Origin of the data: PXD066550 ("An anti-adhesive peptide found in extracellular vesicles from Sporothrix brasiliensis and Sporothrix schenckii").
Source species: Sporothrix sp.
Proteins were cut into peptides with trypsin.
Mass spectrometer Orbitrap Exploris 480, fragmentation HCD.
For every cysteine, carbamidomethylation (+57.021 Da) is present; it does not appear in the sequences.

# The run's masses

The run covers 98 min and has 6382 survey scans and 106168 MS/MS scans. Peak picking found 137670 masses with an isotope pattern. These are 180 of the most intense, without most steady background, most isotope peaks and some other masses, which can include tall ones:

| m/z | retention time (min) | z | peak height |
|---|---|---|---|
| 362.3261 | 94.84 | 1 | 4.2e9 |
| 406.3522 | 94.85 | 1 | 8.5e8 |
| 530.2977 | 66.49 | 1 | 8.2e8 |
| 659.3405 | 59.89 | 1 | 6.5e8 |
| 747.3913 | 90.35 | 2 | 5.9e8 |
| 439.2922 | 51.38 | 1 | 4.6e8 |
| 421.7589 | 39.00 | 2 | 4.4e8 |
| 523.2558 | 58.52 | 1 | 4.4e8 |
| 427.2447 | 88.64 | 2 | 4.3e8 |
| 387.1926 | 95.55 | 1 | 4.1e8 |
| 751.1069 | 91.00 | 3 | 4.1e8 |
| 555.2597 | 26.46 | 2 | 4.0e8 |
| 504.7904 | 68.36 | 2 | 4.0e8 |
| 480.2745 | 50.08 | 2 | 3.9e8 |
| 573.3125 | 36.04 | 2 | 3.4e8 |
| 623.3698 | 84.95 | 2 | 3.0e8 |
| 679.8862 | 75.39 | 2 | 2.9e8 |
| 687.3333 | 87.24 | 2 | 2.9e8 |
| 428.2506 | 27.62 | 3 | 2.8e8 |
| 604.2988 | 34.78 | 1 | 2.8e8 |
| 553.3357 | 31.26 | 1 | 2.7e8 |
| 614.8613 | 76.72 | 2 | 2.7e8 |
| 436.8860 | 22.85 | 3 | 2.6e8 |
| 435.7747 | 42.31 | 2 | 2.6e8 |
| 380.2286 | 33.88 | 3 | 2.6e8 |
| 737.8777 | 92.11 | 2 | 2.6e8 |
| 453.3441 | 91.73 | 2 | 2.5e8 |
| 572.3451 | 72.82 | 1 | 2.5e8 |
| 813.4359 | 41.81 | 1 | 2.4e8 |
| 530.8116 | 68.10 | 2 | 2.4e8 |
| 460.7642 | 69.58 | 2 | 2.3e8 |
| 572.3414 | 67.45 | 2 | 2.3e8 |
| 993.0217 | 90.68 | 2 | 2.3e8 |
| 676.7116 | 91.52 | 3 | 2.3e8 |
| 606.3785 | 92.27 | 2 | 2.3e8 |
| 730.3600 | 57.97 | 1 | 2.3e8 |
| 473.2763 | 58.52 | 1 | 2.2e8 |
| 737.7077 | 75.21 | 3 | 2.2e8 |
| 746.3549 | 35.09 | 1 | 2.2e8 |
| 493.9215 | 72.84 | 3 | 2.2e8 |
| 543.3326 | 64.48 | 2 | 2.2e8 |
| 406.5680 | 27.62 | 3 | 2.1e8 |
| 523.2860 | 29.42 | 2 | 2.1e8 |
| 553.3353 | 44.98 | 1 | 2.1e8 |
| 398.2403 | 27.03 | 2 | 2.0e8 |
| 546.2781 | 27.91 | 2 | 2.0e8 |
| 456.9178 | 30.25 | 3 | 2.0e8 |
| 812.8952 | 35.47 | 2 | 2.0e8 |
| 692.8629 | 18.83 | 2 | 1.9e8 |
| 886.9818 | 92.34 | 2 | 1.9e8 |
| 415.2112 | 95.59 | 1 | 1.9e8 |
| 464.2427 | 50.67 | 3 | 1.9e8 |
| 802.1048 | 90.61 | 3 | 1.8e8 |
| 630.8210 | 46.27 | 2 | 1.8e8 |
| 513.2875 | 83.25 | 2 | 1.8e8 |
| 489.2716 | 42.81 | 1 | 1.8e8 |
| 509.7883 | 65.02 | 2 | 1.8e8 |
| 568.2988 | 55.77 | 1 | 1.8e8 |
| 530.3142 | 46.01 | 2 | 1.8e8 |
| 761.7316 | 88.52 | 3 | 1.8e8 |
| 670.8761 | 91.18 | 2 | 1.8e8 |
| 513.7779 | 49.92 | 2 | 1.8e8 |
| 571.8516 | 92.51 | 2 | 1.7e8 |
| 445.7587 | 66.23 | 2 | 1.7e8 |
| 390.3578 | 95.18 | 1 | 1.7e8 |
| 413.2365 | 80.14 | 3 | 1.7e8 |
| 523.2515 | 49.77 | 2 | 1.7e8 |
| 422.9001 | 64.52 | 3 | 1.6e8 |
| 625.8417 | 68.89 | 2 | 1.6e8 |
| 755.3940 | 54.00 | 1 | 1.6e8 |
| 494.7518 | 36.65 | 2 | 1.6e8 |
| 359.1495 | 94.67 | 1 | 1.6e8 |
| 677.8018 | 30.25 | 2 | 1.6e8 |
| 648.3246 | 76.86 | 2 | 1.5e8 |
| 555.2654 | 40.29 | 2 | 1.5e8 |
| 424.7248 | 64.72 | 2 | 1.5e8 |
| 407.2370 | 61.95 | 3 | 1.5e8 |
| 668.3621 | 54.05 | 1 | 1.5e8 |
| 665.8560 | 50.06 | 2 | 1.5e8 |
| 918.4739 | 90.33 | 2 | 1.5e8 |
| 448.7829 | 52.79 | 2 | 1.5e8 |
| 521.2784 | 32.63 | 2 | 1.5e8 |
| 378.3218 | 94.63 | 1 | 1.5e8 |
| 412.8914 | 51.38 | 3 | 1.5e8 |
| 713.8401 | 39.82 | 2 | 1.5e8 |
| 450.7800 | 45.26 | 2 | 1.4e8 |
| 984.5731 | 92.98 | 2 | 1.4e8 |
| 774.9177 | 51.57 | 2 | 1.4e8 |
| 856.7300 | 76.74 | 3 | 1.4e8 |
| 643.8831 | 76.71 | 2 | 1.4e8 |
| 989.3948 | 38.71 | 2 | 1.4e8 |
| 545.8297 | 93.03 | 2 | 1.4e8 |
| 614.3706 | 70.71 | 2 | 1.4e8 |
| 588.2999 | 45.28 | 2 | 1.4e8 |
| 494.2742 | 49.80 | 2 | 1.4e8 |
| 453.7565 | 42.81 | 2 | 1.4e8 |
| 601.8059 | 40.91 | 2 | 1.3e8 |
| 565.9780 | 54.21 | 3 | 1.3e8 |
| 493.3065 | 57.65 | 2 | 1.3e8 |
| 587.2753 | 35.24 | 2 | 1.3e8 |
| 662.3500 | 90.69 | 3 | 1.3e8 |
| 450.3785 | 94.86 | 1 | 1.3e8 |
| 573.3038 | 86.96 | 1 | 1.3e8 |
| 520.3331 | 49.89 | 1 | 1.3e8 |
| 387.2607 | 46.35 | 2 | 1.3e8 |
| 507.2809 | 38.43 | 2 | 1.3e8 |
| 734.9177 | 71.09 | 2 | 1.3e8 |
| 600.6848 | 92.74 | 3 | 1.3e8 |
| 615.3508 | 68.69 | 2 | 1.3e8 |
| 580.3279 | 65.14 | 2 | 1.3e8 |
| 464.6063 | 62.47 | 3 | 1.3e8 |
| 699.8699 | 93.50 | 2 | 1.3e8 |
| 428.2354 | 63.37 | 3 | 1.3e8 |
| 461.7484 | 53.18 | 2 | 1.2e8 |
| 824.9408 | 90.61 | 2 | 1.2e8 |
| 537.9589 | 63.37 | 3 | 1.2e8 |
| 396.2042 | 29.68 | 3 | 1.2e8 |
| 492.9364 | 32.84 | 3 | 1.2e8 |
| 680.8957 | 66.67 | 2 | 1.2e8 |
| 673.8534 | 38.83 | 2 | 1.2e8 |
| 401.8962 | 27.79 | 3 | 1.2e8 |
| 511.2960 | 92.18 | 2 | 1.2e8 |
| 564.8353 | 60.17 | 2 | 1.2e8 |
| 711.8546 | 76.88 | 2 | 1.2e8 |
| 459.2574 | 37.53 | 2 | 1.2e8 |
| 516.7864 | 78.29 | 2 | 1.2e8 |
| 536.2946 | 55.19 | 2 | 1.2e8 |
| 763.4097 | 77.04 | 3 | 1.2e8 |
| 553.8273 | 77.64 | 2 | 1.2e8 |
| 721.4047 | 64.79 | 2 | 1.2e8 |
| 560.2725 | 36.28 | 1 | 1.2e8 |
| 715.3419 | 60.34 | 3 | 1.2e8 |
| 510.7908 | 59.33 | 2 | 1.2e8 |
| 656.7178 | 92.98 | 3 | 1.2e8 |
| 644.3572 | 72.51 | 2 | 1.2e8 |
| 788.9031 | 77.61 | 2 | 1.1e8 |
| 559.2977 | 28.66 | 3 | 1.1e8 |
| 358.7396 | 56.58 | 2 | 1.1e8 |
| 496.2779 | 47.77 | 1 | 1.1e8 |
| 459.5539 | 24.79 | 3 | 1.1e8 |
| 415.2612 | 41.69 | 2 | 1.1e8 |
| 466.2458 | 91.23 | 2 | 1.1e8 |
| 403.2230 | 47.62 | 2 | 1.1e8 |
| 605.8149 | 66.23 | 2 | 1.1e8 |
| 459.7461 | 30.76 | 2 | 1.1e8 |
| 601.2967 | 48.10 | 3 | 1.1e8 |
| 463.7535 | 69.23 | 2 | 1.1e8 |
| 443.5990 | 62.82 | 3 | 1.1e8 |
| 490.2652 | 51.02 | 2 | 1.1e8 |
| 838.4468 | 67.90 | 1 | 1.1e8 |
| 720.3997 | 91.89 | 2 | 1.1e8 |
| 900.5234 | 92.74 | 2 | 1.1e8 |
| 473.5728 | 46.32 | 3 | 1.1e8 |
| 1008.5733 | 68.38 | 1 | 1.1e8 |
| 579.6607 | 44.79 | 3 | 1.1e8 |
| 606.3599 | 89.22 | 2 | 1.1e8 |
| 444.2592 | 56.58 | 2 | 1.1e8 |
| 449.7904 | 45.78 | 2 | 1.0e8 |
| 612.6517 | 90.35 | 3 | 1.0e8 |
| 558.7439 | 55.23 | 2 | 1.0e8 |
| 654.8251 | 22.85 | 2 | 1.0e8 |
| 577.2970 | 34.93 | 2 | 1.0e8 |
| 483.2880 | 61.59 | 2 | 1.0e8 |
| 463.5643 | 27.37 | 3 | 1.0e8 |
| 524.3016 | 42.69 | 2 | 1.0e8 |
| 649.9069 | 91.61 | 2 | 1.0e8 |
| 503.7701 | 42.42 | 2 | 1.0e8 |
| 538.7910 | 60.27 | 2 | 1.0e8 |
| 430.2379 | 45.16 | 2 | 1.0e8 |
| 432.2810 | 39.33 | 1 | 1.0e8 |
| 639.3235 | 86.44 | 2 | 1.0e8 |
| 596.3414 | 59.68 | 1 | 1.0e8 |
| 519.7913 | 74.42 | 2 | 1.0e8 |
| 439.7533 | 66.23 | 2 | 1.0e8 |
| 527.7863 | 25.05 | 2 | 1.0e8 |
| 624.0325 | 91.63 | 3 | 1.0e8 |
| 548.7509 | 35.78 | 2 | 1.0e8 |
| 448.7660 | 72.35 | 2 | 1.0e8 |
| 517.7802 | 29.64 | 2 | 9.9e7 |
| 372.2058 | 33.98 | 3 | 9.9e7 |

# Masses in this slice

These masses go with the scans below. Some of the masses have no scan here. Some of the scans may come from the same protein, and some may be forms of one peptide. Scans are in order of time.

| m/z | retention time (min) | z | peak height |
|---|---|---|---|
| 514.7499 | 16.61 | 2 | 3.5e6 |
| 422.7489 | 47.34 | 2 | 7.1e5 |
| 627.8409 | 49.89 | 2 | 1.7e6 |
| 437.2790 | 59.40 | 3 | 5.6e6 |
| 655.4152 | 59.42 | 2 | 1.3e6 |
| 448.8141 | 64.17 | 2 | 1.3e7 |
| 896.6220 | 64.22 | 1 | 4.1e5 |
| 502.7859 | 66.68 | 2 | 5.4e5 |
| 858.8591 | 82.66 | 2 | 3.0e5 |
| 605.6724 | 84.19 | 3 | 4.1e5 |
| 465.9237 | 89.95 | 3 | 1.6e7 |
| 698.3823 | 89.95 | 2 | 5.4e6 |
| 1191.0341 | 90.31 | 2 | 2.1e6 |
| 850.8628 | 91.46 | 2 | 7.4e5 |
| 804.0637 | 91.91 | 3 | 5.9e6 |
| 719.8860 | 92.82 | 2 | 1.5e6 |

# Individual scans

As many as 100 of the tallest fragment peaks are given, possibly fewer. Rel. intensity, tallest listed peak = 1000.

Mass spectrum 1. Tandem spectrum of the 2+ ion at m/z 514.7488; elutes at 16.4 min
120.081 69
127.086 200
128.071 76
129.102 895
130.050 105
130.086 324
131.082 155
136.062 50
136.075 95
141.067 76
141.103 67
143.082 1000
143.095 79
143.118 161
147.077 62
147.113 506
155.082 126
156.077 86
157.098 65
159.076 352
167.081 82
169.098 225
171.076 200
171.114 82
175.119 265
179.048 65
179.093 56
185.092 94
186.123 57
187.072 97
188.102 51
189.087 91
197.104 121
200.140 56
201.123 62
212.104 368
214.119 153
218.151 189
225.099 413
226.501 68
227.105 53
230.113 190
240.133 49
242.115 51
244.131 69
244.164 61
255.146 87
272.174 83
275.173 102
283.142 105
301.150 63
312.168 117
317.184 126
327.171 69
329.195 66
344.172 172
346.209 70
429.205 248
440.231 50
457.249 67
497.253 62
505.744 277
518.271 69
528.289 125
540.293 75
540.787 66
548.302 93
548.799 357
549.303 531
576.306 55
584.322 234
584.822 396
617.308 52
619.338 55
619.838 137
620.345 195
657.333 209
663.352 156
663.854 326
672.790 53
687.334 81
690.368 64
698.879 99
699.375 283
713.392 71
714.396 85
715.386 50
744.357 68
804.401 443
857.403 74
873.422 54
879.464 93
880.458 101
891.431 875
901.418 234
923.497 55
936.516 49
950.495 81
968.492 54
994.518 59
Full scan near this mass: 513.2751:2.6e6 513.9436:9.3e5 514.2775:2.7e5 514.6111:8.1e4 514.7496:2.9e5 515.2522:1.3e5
Fragment matches:
y(1) +R: 175.119
y(2) +P: 272.174
y(3) +G: 329.195
y(4) +Q: 457.249
y(5) +A: 528.289
y(6) +E: 657.333
y(7) +F: 804.401
y(8) +S: 891.431
b(2) +HS: 225.099
y(2)-NH3: 255.146
y(3)-NH3: 312.168
y(4)-NH3: 440.231
y(8)-H2O: 873.422
a(2): 197.104
a(3): 344.172
prec-H2O²⁺: 505.744
QGP internal: 283.142
immonium F: 120.081
Putative IDs:
1. HSFEAQGPR (very strong)

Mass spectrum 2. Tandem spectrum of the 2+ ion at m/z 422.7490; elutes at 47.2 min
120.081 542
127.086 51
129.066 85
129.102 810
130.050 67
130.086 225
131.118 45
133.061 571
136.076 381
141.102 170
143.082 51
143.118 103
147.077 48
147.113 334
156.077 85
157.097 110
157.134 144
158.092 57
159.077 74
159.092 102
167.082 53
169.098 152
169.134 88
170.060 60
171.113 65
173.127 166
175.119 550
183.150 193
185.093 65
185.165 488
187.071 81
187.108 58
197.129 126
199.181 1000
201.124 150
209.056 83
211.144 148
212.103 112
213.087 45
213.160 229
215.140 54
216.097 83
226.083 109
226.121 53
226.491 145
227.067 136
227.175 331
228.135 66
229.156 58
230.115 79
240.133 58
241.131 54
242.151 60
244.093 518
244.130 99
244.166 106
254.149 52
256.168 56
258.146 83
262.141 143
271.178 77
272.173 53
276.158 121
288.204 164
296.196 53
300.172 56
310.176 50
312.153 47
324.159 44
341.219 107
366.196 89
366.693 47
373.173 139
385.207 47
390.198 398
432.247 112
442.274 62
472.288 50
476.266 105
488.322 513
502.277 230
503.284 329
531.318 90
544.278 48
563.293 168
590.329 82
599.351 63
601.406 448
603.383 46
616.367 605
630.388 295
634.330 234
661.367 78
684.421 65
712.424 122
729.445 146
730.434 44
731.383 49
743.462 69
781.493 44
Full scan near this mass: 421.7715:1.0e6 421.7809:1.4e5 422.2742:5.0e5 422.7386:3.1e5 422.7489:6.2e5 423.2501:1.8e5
Fragment matches:
y(1) +R: 175.119
y(2) +L: 288.204
y(4) +LS: 488.322
y(5) +I: 601.406
b(2) +DQ: 244.093
y(1)-NH3: 158.092
y(2)-NH3: 271.178
b(2)-H2O: 226.083
b(2)-NH3: 227.067
a(2): 216.097
Putative IDs:
1. DQILSLR (weak)

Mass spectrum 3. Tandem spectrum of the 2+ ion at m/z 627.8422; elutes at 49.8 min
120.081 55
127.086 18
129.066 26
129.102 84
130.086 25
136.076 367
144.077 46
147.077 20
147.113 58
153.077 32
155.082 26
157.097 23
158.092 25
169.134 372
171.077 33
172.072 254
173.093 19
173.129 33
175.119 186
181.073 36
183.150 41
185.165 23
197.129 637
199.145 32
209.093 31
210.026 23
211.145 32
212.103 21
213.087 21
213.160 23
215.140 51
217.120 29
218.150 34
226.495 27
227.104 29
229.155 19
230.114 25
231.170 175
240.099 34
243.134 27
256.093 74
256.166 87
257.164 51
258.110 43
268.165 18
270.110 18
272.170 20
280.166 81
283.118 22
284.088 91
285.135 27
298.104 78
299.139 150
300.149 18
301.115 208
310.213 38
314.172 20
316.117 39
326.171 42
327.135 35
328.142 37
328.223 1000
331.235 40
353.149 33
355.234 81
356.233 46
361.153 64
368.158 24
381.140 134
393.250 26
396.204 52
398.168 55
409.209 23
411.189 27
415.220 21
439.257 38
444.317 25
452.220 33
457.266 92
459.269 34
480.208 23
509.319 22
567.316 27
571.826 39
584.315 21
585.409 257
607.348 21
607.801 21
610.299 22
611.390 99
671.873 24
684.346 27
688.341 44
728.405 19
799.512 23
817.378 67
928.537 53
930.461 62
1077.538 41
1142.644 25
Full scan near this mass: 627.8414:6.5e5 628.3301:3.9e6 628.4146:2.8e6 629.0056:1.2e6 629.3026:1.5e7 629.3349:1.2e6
Fragment matches:
y(1) +K: 147.113
y(2) +A: 218.150
y(3) +L: 331.235
y(4) +I: 444.317
y(7) +QQV: 799.512
b(2) +YY: 327.135
y(1)-H2O: 129.102
y(1)-NH3: 130.086
a(2): 299.139
immonium Y: 136.076
Putative IDs:
1. YYEQQVILAK (strong)

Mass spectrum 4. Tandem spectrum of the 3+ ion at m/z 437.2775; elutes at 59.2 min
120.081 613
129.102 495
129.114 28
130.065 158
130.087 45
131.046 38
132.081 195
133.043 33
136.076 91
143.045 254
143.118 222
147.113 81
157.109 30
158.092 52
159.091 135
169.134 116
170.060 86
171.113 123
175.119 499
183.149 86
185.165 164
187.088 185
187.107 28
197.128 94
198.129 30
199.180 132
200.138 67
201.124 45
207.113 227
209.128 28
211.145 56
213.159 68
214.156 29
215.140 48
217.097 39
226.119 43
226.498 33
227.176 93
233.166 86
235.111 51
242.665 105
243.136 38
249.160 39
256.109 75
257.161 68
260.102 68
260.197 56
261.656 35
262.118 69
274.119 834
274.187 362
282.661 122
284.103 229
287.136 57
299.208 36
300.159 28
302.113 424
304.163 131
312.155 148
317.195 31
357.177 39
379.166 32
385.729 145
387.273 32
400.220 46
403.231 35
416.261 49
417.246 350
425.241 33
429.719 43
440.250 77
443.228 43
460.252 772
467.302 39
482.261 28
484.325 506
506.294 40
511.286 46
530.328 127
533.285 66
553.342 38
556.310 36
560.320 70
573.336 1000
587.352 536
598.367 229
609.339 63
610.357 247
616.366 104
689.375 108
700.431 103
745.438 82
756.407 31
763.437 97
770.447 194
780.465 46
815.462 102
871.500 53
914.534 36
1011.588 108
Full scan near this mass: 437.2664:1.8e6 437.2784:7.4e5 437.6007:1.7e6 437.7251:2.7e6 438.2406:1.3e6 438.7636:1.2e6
Fragment matches:
y(1) +R: 175.119
y(3) +AA: 317.195
y(5) +KD: 560.320
y(7) +PI: 770.447
y(7)²⁺: 385.729
y(8) +T: 871.500
b(2) +VL: 213.159
y(1)-H2O: 157.109
y(1)-NH3: 158.092
a(2): 185.165
immonium R: 129.114
Putative IDs:
1. VLILTPIKDAAR (strong)
Probably co-isolated: VAKPVDIGLLER/3 at m/z 437.27, with b(2) 171.113, b(3) 299.208, y(2) 304.163, y(3) 417.246, y(4) 530.328, y(5) 587.352, b(6) 610.357, y(6) 700.431, b(8) 780.465, y(7) 815.462, y(8) 914.534, y(9) 1011.588

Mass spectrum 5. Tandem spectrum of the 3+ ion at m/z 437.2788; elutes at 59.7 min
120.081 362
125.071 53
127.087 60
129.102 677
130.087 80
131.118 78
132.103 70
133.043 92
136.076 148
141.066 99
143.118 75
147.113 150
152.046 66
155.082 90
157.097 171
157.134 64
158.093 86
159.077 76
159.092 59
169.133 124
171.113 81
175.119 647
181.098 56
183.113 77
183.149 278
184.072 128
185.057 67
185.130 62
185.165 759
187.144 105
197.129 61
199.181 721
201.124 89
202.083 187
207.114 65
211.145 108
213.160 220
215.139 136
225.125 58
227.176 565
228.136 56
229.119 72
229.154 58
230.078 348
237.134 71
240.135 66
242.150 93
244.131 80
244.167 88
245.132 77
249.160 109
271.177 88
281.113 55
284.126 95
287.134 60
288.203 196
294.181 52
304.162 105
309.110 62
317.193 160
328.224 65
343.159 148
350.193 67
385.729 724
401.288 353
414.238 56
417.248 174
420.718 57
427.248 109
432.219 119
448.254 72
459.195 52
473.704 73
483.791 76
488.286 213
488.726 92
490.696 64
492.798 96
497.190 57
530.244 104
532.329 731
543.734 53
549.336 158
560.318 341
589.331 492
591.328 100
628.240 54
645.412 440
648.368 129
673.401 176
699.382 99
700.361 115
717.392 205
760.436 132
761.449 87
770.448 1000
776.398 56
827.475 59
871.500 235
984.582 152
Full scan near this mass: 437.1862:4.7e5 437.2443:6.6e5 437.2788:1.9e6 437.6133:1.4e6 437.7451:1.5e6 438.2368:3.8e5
The same precursor as scan 4. Shared peaks include that scan's b(2), y(1), y(3), y(5), y(7), y(7)²⁺ and y(8).
Fragment matches:
y(1) +R: 175.119
y(3) +AA: 317.193
y(4) +D: 432.219
y(5) +K: 560.318
y(6) +I: 673.401
y(7) +P: 770.448
y(7)²⁺: 385.729
y(8) +T: 871.500
y(9) +L: 984.582
y(9)²⁺: 492.798
y(10)²⁺ +I: 549.336
b(2) +VL: 213.160
y(1)-NH3: 158.093
y(8)-H2O²⁺: 427.248
y(9)-H2O²⁺: 483.791
a(2): 185.165
ILT internal: 328.224
Putative IDs:
1. VLILTPIKDAAR (very strong)

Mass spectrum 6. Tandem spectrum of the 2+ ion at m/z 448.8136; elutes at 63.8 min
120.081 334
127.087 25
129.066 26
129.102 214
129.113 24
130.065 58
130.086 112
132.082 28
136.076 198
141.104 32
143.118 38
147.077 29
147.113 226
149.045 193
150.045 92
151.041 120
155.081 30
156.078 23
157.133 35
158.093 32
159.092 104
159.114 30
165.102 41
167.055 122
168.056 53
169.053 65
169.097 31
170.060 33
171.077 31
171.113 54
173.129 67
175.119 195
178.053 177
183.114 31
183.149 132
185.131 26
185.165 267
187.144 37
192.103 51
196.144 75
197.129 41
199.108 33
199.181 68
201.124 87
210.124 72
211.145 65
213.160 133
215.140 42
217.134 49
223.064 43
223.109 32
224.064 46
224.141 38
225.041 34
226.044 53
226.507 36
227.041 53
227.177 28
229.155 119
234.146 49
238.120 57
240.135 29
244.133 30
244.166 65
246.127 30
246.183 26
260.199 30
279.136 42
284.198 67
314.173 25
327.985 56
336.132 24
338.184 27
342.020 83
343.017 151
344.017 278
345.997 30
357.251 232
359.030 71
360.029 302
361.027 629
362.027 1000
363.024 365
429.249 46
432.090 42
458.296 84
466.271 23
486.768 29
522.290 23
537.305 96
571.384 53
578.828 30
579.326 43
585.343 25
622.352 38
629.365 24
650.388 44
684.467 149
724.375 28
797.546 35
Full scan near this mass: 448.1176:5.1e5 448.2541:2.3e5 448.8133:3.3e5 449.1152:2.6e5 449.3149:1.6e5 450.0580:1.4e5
Compared with scan 4, this peptide measures about 413.20 Da lighter. The peaks in common include that scan's b(2). Moved by the same mass: scan 4's y(7) to 357.251 (y(3) here), y(8) to 458.296 (y(4) here).
Fragment matches:
y(1) +K: 147.113
y(2) +I: 260.199
y(3) +P: 357.251
y(4) +T: 458.296
y(5) +L: 571.384
y(6) +I: 684.467
y(7) +L: 797.546
b(2) +VL: 213.160
y(1)-H2O: 129.102
y(1)-NH3: 130.086
a(2): 185.165
Putative IDs:
1. VLILTPIK (strong)

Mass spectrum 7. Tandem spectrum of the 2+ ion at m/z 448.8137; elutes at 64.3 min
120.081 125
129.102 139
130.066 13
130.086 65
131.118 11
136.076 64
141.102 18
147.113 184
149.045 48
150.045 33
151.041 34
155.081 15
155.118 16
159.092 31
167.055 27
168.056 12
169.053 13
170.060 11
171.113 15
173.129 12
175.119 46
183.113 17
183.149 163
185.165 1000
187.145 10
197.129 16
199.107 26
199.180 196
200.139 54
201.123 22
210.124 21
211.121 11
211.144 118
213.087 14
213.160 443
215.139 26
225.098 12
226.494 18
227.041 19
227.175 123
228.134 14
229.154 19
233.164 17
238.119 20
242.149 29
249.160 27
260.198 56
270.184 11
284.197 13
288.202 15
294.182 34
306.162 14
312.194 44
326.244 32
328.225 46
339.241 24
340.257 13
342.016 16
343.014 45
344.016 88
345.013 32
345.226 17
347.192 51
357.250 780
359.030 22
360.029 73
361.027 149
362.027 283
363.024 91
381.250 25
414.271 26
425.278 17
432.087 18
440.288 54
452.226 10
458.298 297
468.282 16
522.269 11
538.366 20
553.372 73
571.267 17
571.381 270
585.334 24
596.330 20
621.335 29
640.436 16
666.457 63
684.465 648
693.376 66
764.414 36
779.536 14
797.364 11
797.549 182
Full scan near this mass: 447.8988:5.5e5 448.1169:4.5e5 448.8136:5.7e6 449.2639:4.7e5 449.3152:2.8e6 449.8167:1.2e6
Same precursor as scan 6. Shared peaks include scan 6's b(2), y(1), y(2), y(3), y(4), y(5), y(6) and y(7).
Fragment matches:
y(1) +K: 147.113
y(2) +I: 260.198
y(3) +P: 357.250
y(4) +T: 458.298
y(5) +L: 571.381
y(6) +I: 684.465
y(7) +L: 797.549
b(2) +VL: 213.160
b(3) +I: 326.244
y(1)-H2O: 129.102
y(1)-NH3: 130.086
y(3)-H2O: 339.241
y(4)-H2O: 440.288
y(5)-H2O: 553.372
y(6)-H2O: 666.457
y(7)-H2O: 779.536
a(2): 185.165
TP-CO internal: 171.113
PI-CO internal: 183.149
LT-CO internal: 187.145
LT-H2O internal: 197.129
TP internal: 199.107
LI-CO internal: 199.180
PI internal: 211.144
LT internal: 215.139
LI internal: 227.175
LTP-H2O internal: 294.182
LTP internal: 312.194
ILT internal: 328.225
LIL internal: 340.257
ILTP internal: 425.278
Putative IDs:
1. VLILTPIK (very strong)

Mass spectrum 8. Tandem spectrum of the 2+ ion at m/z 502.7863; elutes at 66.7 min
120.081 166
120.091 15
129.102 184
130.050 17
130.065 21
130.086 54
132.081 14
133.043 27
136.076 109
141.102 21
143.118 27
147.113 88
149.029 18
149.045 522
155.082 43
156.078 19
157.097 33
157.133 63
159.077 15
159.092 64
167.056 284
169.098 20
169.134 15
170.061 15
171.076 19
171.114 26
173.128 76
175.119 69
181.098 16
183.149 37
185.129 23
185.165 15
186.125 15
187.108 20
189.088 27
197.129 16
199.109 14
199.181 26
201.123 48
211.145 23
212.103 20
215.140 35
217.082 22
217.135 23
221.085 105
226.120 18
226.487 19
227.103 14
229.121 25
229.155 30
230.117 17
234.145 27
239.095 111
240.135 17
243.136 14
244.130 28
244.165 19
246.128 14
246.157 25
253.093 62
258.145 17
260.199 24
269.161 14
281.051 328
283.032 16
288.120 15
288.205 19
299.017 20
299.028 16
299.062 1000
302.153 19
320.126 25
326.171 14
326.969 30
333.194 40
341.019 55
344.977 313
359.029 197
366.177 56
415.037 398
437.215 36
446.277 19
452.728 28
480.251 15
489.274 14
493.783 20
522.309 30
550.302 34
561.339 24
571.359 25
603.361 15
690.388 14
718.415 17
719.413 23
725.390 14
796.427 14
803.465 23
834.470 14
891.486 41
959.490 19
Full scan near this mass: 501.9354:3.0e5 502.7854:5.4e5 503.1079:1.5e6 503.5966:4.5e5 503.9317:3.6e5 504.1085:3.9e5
Fragment matches:
y(1) +K: 147.113
y(2) +L: 260.199
y(5) +AMV: 561.339
y(7) +CI: 834.470
y(8) +G: 891.486
b(2) +IG: 171.114
y(1)-H2O: 129.102
y(1)-NH3: 130.086
a(2): 143.118
prec-H2O²⁺: 493.783
immonium C(cam): 133.043
Putative IDs:
1. IGCIAMVLK (strong)
Probably co-isolated: ALDHLPESEALWK/3 at m/z 503.60, with b(2) 185.129, y(2) 333.194, b(4) 437.215, y(3) 446.277, b(5) 550.302, y(8) 959.490

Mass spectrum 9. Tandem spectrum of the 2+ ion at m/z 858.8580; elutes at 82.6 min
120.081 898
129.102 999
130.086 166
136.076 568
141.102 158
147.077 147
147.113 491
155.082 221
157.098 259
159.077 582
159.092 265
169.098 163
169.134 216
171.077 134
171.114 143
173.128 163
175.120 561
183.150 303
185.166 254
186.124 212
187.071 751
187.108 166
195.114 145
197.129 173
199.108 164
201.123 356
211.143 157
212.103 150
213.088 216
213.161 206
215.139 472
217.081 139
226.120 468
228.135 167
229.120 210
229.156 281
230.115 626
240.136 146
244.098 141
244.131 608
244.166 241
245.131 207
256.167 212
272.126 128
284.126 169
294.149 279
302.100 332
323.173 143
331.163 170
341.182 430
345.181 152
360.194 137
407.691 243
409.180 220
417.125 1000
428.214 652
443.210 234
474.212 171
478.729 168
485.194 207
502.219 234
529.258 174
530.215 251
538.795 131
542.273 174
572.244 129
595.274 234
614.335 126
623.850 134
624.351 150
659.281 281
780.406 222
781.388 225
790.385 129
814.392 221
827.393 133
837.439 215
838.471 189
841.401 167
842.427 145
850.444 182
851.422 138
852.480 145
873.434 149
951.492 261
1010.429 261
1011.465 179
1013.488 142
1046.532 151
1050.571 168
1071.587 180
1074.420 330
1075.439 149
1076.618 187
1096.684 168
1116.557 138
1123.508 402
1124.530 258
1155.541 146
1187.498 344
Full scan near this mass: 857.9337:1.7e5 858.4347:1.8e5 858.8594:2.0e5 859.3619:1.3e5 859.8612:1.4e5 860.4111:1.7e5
Fragment matches:
y(1) +K: 147.113
y(2) +M[Oxidation]: 294.149
y(3) +D: 409.180
y(4) +Y: 572.244
y(5) +S: 659.281
y(8) +NDW: 1074.420
y(9) +L: 1187.498
b(2) +DA: 187.071
b(3) +D: 302.100
b(4) +D: 417.125
b(5) +I: 530.215
y(1)-H2O: 129.102
y(1)-NH3: 130.086
y(5)-CH4SO: 595.274
y(8)-CH4SO: 1010.429
y(9)-CH4SO: 1123.508
a(2): 159.077
a(5): 502.219
immonium Y: 136.076
immonium W: 159.092
Putative IDs:
1. DADDILNDWSYDM[Oxidation]K (very strong)

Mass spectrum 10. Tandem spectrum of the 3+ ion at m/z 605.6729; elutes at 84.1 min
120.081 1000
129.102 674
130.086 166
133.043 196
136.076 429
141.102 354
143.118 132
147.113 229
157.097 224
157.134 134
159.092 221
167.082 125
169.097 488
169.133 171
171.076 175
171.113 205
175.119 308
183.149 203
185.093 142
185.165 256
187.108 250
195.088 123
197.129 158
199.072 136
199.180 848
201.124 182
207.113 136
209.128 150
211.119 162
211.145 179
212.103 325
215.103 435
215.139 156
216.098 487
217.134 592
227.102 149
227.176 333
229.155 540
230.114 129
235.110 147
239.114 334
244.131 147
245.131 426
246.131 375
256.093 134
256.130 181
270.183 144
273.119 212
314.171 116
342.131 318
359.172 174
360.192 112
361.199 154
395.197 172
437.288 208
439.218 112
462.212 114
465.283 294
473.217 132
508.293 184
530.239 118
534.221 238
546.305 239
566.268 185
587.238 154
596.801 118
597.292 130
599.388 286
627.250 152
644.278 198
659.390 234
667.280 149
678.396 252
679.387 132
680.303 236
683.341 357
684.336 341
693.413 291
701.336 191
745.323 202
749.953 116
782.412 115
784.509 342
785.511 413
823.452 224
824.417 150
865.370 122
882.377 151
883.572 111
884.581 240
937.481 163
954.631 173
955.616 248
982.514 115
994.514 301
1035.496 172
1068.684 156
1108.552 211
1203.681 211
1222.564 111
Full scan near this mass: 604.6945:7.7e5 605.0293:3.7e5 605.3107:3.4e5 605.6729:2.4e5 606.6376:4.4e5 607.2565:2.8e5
Fragment matches:
y(1) +R: 175.119
y(3) +GY: 395.197
y(4) +L: 508.293
y(6) +GL: 678.396
y(11): 1203.681
b(2) +LG: 171.113
y(4)-NH3²⁺: 246.131
a(2): 143.118
immonium Y: 136.076
Putative IDs:
1. LGSPEKPLSDLGLLGYR (weak)

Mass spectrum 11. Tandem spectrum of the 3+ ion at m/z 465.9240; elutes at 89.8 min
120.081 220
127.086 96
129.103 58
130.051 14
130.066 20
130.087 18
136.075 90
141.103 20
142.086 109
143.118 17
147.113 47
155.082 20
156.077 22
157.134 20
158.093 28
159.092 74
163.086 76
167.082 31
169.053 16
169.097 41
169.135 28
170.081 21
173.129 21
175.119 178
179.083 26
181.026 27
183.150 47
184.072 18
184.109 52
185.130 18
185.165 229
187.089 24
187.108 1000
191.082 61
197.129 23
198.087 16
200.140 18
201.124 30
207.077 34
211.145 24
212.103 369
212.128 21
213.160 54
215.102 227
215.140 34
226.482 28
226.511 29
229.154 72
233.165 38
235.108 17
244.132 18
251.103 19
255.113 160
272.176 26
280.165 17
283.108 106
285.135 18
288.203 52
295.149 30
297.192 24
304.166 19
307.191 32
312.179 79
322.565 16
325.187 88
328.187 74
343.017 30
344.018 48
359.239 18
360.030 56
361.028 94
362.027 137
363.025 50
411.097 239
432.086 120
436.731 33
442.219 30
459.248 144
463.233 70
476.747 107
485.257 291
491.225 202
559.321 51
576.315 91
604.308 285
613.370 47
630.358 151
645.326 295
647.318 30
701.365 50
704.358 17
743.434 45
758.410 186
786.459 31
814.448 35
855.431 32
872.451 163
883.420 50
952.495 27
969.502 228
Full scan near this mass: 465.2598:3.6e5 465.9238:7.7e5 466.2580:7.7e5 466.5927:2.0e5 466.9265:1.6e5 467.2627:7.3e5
Fragment matches:
y(1) +R: 175.119
y(2) +H: 312.179
y(3) +F: 459.248
y(4) +W: 645.326
y(5) +I: 758.410
y(6) +N: 872.451
y(6)²⁺: 436.731
y(7) +P: 969.502
y(7)²⁺: 485.257
b(2) +DV: 215.102
b(3) +L: 328.187
y(1)-NH3: 158.093
y(2)-NH3: 295.149
y(3)-NH3: 442.219
y(6)-NH3: 855.431
y(7)-NH3²⁺: 476.747
a(2): 187.108
VP-CO internal: 169.135
PN-CO internal: 184.109
VL-CO internal: 185.165
VP internal: 197.129
PN internal: 212.103
VL internal: 213.160
FH internal: 285.135
PNI internal: 325.187
immonium F: 120.081
immonium W: 159.092
Putative IDs:
1. DVLVPNIWFHR (very strong)

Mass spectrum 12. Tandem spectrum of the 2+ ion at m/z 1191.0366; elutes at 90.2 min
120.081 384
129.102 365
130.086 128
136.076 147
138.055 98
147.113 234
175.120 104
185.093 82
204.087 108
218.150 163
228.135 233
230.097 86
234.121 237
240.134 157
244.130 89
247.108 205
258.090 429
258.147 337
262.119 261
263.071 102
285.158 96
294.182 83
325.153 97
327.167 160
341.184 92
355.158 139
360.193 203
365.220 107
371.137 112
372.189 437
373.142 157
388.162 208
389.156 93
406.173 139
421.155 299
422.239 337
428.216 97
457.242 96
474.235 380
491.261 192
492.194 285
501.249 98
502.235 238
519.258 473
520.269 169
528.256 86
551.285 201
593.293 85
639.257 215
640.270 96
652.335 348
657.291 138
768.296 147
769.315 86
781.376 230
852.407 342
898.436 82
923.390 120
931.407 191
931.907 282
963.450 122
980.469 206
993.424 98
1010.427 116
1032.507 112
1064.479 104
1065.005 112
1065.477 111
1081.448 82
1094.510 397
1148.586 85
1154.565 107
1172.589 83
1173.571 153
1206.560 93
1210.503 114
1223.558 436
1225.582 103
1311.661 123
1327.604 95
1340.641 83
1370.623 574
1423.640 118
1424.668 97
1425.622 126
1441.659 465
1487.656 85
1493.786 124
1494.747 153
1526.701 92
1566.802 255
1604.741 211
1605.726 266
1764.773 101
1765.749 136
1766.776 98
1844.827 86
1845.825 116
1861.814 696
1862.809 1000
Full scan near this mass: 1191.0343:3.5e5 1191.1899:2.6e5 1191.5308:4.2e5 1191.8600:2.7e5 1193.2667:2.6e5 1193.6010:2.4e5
Fragment matches:
y(1) +K: 147.113
y(2) +A: 218.150
y(3) +F: 365.220
y(4) +G: 422.239
y(5) +E: 551.285
y(6) +T: 652.335
y(7) +E: 781.376
y(8) +A: 852.407
y(9) +Q: 980.469
y(10) +N: 1094.510
y(11) +E: 1223.558
y(12) +F: 1370.623
y(13) +A: 1441.659
y(14) +Y: 1604.741
y(15) +C: 1764.773
y(16) +P: 1861.814
y(16)²⁺: 931.407
b(3) +SGI: 258.147
b(4) +N: 372.189
b(5) +F: 519.258
b(9): 1010.427
y(1)-H2O: 129.102
y(1)-NH3: 130.086
y(9)-NH3: 963.450
y(13)-H2O: 1423.640
b(3)-H2O: 240.134
b(4)-NH3: 355.158
b(5)-H2O: 501.249
b(5)-NH3: 502.235
b(9)-NH3: 993.424
a(5): 491.261
IN internal: 228.135
PC-CO internal: 230.097
PC internal: 258.090
NF internal: 262.119
GIN internal: 285.158
PCY internal: 421.155
PCYA internal: 492.194
PCYAF internal: 639.257
immonium F: 120.081
immonium Y: 136.076
y(16)²⁺+i: 931.907
y(16)+i: 1862.809
Putative IDs:
1. SGINFPCYAFENQAETEGFAK selected as M+1 (very strong)

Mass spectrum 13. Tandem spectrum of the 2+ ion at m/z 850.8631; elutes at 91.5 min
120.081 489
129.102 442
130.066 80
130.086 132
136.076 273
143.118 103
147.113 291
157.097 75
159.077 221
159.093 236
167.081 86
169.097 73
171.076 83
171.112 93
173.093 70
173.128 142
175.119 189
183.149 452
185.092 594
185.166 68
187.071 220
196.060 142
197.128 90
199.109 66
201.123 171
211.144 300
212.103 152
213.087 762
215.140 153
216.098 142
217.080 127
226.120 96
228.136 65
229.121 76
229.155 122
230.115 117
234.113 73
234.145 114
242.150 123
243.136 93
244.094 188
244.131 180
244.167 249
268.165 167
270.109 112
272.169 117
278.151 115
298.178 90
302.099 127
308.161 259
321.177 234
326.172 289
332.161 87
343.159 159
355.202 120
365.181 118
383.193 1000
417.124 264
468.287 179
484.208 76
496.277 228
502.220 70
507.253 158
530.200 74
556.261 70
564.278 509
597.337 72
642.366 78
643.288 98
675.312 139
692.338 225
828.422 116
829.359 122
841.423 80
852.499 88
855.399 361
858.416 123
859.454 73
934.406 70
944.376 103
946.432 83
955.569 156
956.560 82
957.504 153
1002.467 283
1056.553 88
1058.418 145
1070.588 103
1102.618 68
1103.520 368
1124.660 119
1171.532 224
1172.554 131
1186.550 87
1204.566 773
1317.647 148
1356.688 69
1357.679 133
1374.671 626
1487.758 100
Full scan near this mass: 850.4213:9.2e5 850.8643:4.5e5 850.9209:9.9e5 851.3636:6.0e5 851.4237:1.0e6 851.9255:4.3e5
Compared with scan 9, the neutral mass is about 15.99 Da lighter. Shared peaks include scan 9's b(2), b(3), b(4) and y(1). Shifted by that mass: scan 9's y(2) to 278.151, y(8) to 1058.418, y(9) to 1171.532.
Fragment matches:
y(1) +K: 147.113
y(2) +M: 278.151
y(6): 829.359
y(7) +D: 944.376
y(8) +N: 1058.418
y(9) +L: 1171.532
b(2) +DA: 187.071
b(3) +D: 302.099
b(4) +D: 417.124
b(5) +I: 530.200
b(6) +L: 643.288
y(1)-H2O: 129.102
y(1)-NH3: 130.086
a(2): 159.077
immonium Y: 136.076
immonium W: 159.093
Putative IDs:
1. DADDILNDWSYDMK (strong)

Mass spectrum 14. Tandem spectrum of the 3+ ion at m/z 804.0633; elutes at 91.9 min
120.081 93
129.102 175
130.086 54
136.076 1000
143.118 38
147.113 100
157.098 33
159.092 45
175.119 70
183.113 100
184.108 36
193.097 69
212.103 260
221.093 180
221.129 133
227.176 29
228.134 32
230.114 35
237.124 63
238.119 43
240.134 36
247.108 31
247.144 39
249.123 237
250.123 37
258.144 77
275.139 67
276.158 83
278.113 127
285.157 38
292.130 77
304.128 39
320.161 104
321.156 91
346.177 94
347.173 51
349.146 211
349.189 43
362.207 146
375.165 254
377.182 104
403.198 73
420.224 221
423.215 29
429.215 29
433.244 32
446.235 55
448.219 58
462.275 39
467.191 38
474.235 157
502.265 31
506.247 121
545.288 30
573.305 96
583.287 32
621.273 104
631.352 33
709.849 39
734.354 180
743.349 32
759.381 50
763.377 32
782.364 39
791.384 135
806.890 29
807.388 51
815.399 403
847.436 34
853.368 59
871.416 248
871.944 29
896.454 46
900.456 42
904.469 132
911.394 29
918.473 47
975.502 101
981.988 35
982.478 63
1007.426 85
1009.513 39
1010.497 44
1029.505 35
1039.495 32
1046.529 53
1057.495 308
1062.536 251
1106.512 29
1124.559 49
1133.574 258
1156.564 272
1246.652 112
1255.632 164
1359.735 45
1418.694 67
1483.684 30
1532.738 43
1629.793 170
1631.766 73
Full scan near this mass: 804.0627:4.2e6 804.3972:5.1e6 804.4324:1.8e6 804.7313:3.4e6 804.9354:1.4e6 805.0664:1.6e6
Fragment matches:
y(1) +K: 147.113
y(2) +E: 276.158
y(4) +TE: 506.247
y(5) +D: 621.273
y(6) +I: 734.354
y(7) +H: 871.416
y(8) +W: 1057.495
y(9) +V: 1156.564
y(10) +V: 1255.632
y(11) +Y: 1418.694
y(11)²⁺: 709.849
y(12) +N: 1532.738
y(13) +P: 1629.793
y(13)²⁺: 815.399
y(14)²⁺ +L: 871.944
y(15)²⁺ +G: 900.456
y(16)²⁺ +Y: 981.988
b(3) +AGY: 292.130
b(5) +GV: 448.219
y(1)-H2O: 129.102
y(1)-NH3: 130.086
y(2)-H2O: 258.144
y(13)-NH3²⁺: 806.890
b(8)-H2O: 763.377
a(5): 420.224
GV internal: 157.098
PN-CO internal: 184.108
GY-CO internal: 193.097
PN internal: 212.103
GY internal: 221.093
NY internal: 278.113
YGV internal: 320.161
YVV internal: 362.207
PNY internal: 375.165
NYV internal: 377.182
VWH internal: 423.215
VYGL internal: 433.244
PNYV internal: 474.235
PNYVV internal: 573.305
PNYVVW internal: 759.381
immonium Y: 136.076
immonium W: 159.092
y(13)-NH3²⁺+i: 807.388
Putative IDs:
1. AGYGVYGLPNYVVWHIDTEEK (very strong)

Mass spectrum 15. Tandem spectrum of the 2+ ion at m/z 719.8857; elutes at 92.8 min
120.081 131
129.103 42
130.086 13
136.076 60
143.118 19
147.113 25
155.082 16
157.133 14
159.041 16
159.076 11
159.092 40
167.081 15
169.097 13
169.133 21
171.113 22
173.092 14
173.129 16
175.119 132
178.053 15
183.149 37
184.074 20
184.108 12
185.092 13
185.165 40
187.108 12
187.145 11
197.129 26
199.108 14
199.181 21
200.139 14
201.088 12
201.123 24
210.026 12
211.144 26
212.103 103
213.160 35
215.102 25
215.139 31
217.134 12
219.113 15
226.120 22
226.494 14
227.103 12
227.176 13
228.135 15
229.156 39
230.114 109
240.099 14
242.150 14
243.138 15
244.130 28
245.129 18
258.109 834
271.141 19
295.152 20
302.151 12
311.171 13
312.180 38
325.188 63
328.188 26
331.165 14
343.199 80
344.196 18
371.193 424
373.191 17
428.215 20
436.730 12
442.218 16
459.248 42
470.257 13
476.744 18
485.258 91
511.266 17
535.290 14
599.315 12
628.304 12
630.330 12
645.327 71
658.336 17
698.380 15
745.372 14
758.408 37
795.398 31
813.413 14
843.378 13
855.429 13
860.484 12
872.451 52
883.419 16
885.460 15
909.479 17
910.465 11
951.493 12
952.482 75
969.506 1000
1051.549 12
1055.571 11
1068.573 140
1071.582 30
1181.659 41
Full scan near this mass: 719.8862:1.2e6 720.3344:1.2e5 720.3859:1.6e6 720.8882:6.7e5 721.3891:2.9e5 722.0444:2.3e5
Compared with scan 11, this peptide measures about 43.01 Da heavier. Recurring here: that scan's y(2), y(3), y(4), y(5), y(6), y(6)²⁺, y(7) and y(7)²⁺. Moved by the same mass: that scan's b(2) to 258.109, b(3) to 371.193.
Fragment matches:
y(1) +R: 175.119
y(2) +H: 312.180
y(3) +F: 459.248
y(4) +W: 645.327
y(5) +I: 758.408
y(6) +N: 872.451
y(6)²⁺: 436.730
y(7) +P: 969.506
y(7)²⁺: 485.258
y(8) +V: 1068.573
y(9) +L: 1181.659
b(1) +[Carbamyl]-D: 159.041
b(2) +V: 258.109
b(3) +L: 371.193
b(4) +V: 470.257
y(2)-NH3: 295.152
y(3)-NH3: 442.218
y(4)-NH3: 628.304
y(6)-NH3: 855.429
y(6)-NH3²⁺: 428.215
y(7)-NH3: 952.482
y(7)-NH3²⁺: 476.744
y(8)-NH3: 1051.549
b(2)-H2O: 240.099
a(2): 230.114
a(3): 343.199
VP-CO internal: 169.133
PN-CO internal: 184.108
VL-CO internal: 185.165
VP internal: 197.129
NI-CO internal: 200.139
PN internal: 212.103
VL internal: 213.160
NI internal: 228.135
VPN internal: 311.171
PNI internal: 325.188
PNIW internal: 511.266
PNIWF internal: 658.336
PNIWFH internal: 795.398
immonium F: 120.081
immonium W: 159.092
Putative IDs:
1. [Carbamyl]-DVLVPNIWFHR (strong)

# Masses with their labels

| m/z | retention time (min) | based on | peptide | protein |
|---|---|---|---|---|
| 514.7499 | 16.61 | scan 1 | HSFEAQGPR | Mannan polymerase II complex ANP1 subunit (A0ABP0DTN4) |
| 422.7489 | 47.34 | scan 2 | DQILSLR (uncertain) | - |
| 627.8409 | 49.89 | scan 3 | YYEQQVILAK | RPN5 |
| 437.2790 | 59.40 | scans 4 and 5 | VLILTPIKDAAR | Mannan polymerase II complex ANP1 subunit (A0ABP0DTN4) |
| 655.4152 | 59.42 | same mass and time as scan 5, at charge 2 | VLILTPIKDAAR | Mannan polymerase II complex ANP1 subunit (A0ABP0DTN4) |
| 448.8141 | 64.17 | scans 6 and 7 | VLILTPIK | Mannan polymerase II complex ANP1 subunit (A0ABP0DTN4) |
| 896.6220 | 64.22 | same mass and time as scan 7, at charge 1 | VLILTPIK | Mannan polymerase II complex ANP1 subunit (A0ABP0DTN4) |
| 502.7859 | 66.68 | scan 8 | IGCIAMVLK | ESA1 |
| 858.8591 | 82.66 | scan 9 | DADDILNDWSYDM[Oxidation]K | RPN5 |
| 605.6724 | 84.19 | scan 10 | LGSPEKPLSDLGLLGYR (only a guess) | ESA1, if the peptide is right |
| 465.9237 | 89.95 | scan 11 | DVLVPNIWFHR | Mannan polymerase II complex ANP1 subunit (A0ABP0DTN4) |
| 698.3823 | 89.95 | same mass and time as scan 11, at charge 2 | DVLVPNIWFHR | Mannan polymerase II complex ANP1 subunit (A0ABP0DTN4) |
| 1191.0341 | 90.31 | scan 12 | SGINFPCYAFENQAETEGFAK selected as M+1 | Mannan polymerase II complex ANP1 subunit (A0ABP0DTN4) |
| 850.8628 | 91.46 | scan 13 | DADDILNDWSYDMK | RPN5 |
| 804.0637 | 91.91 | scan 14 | AGYGVYGLPNYVVWHIDTEEK | Mannan polymerase II complex ANP1 subunit (A0ABP0DTN4) |
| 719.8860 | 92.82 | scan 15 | [Carbamyl]-DVLVPNIWFHR | Mannan polymerase II complex ANP1 subunit (A0ABP0DTN4) |

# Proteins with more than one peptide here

- Scans 1, 4, 5, 6, 7, 11, 12, 14 and 15: 6 peptides of Mannan polymerase II complex ANP1 subunit (SEPCBS57363_004679, A0ABP0DTN4, Sporothrix epigloea). These scans cover residues 123-134, 206-214, 261-271, 353-373 and 378-398 of its 402 residues.
- Scans 3, 9 and 13: 2 peptides of Proteasome regulatory particle subunit (RPN5, A0ABP0BT56, Sporothrix eucalyptigena). These scans cover residues 250-259 and 447-460 of its 497 residues.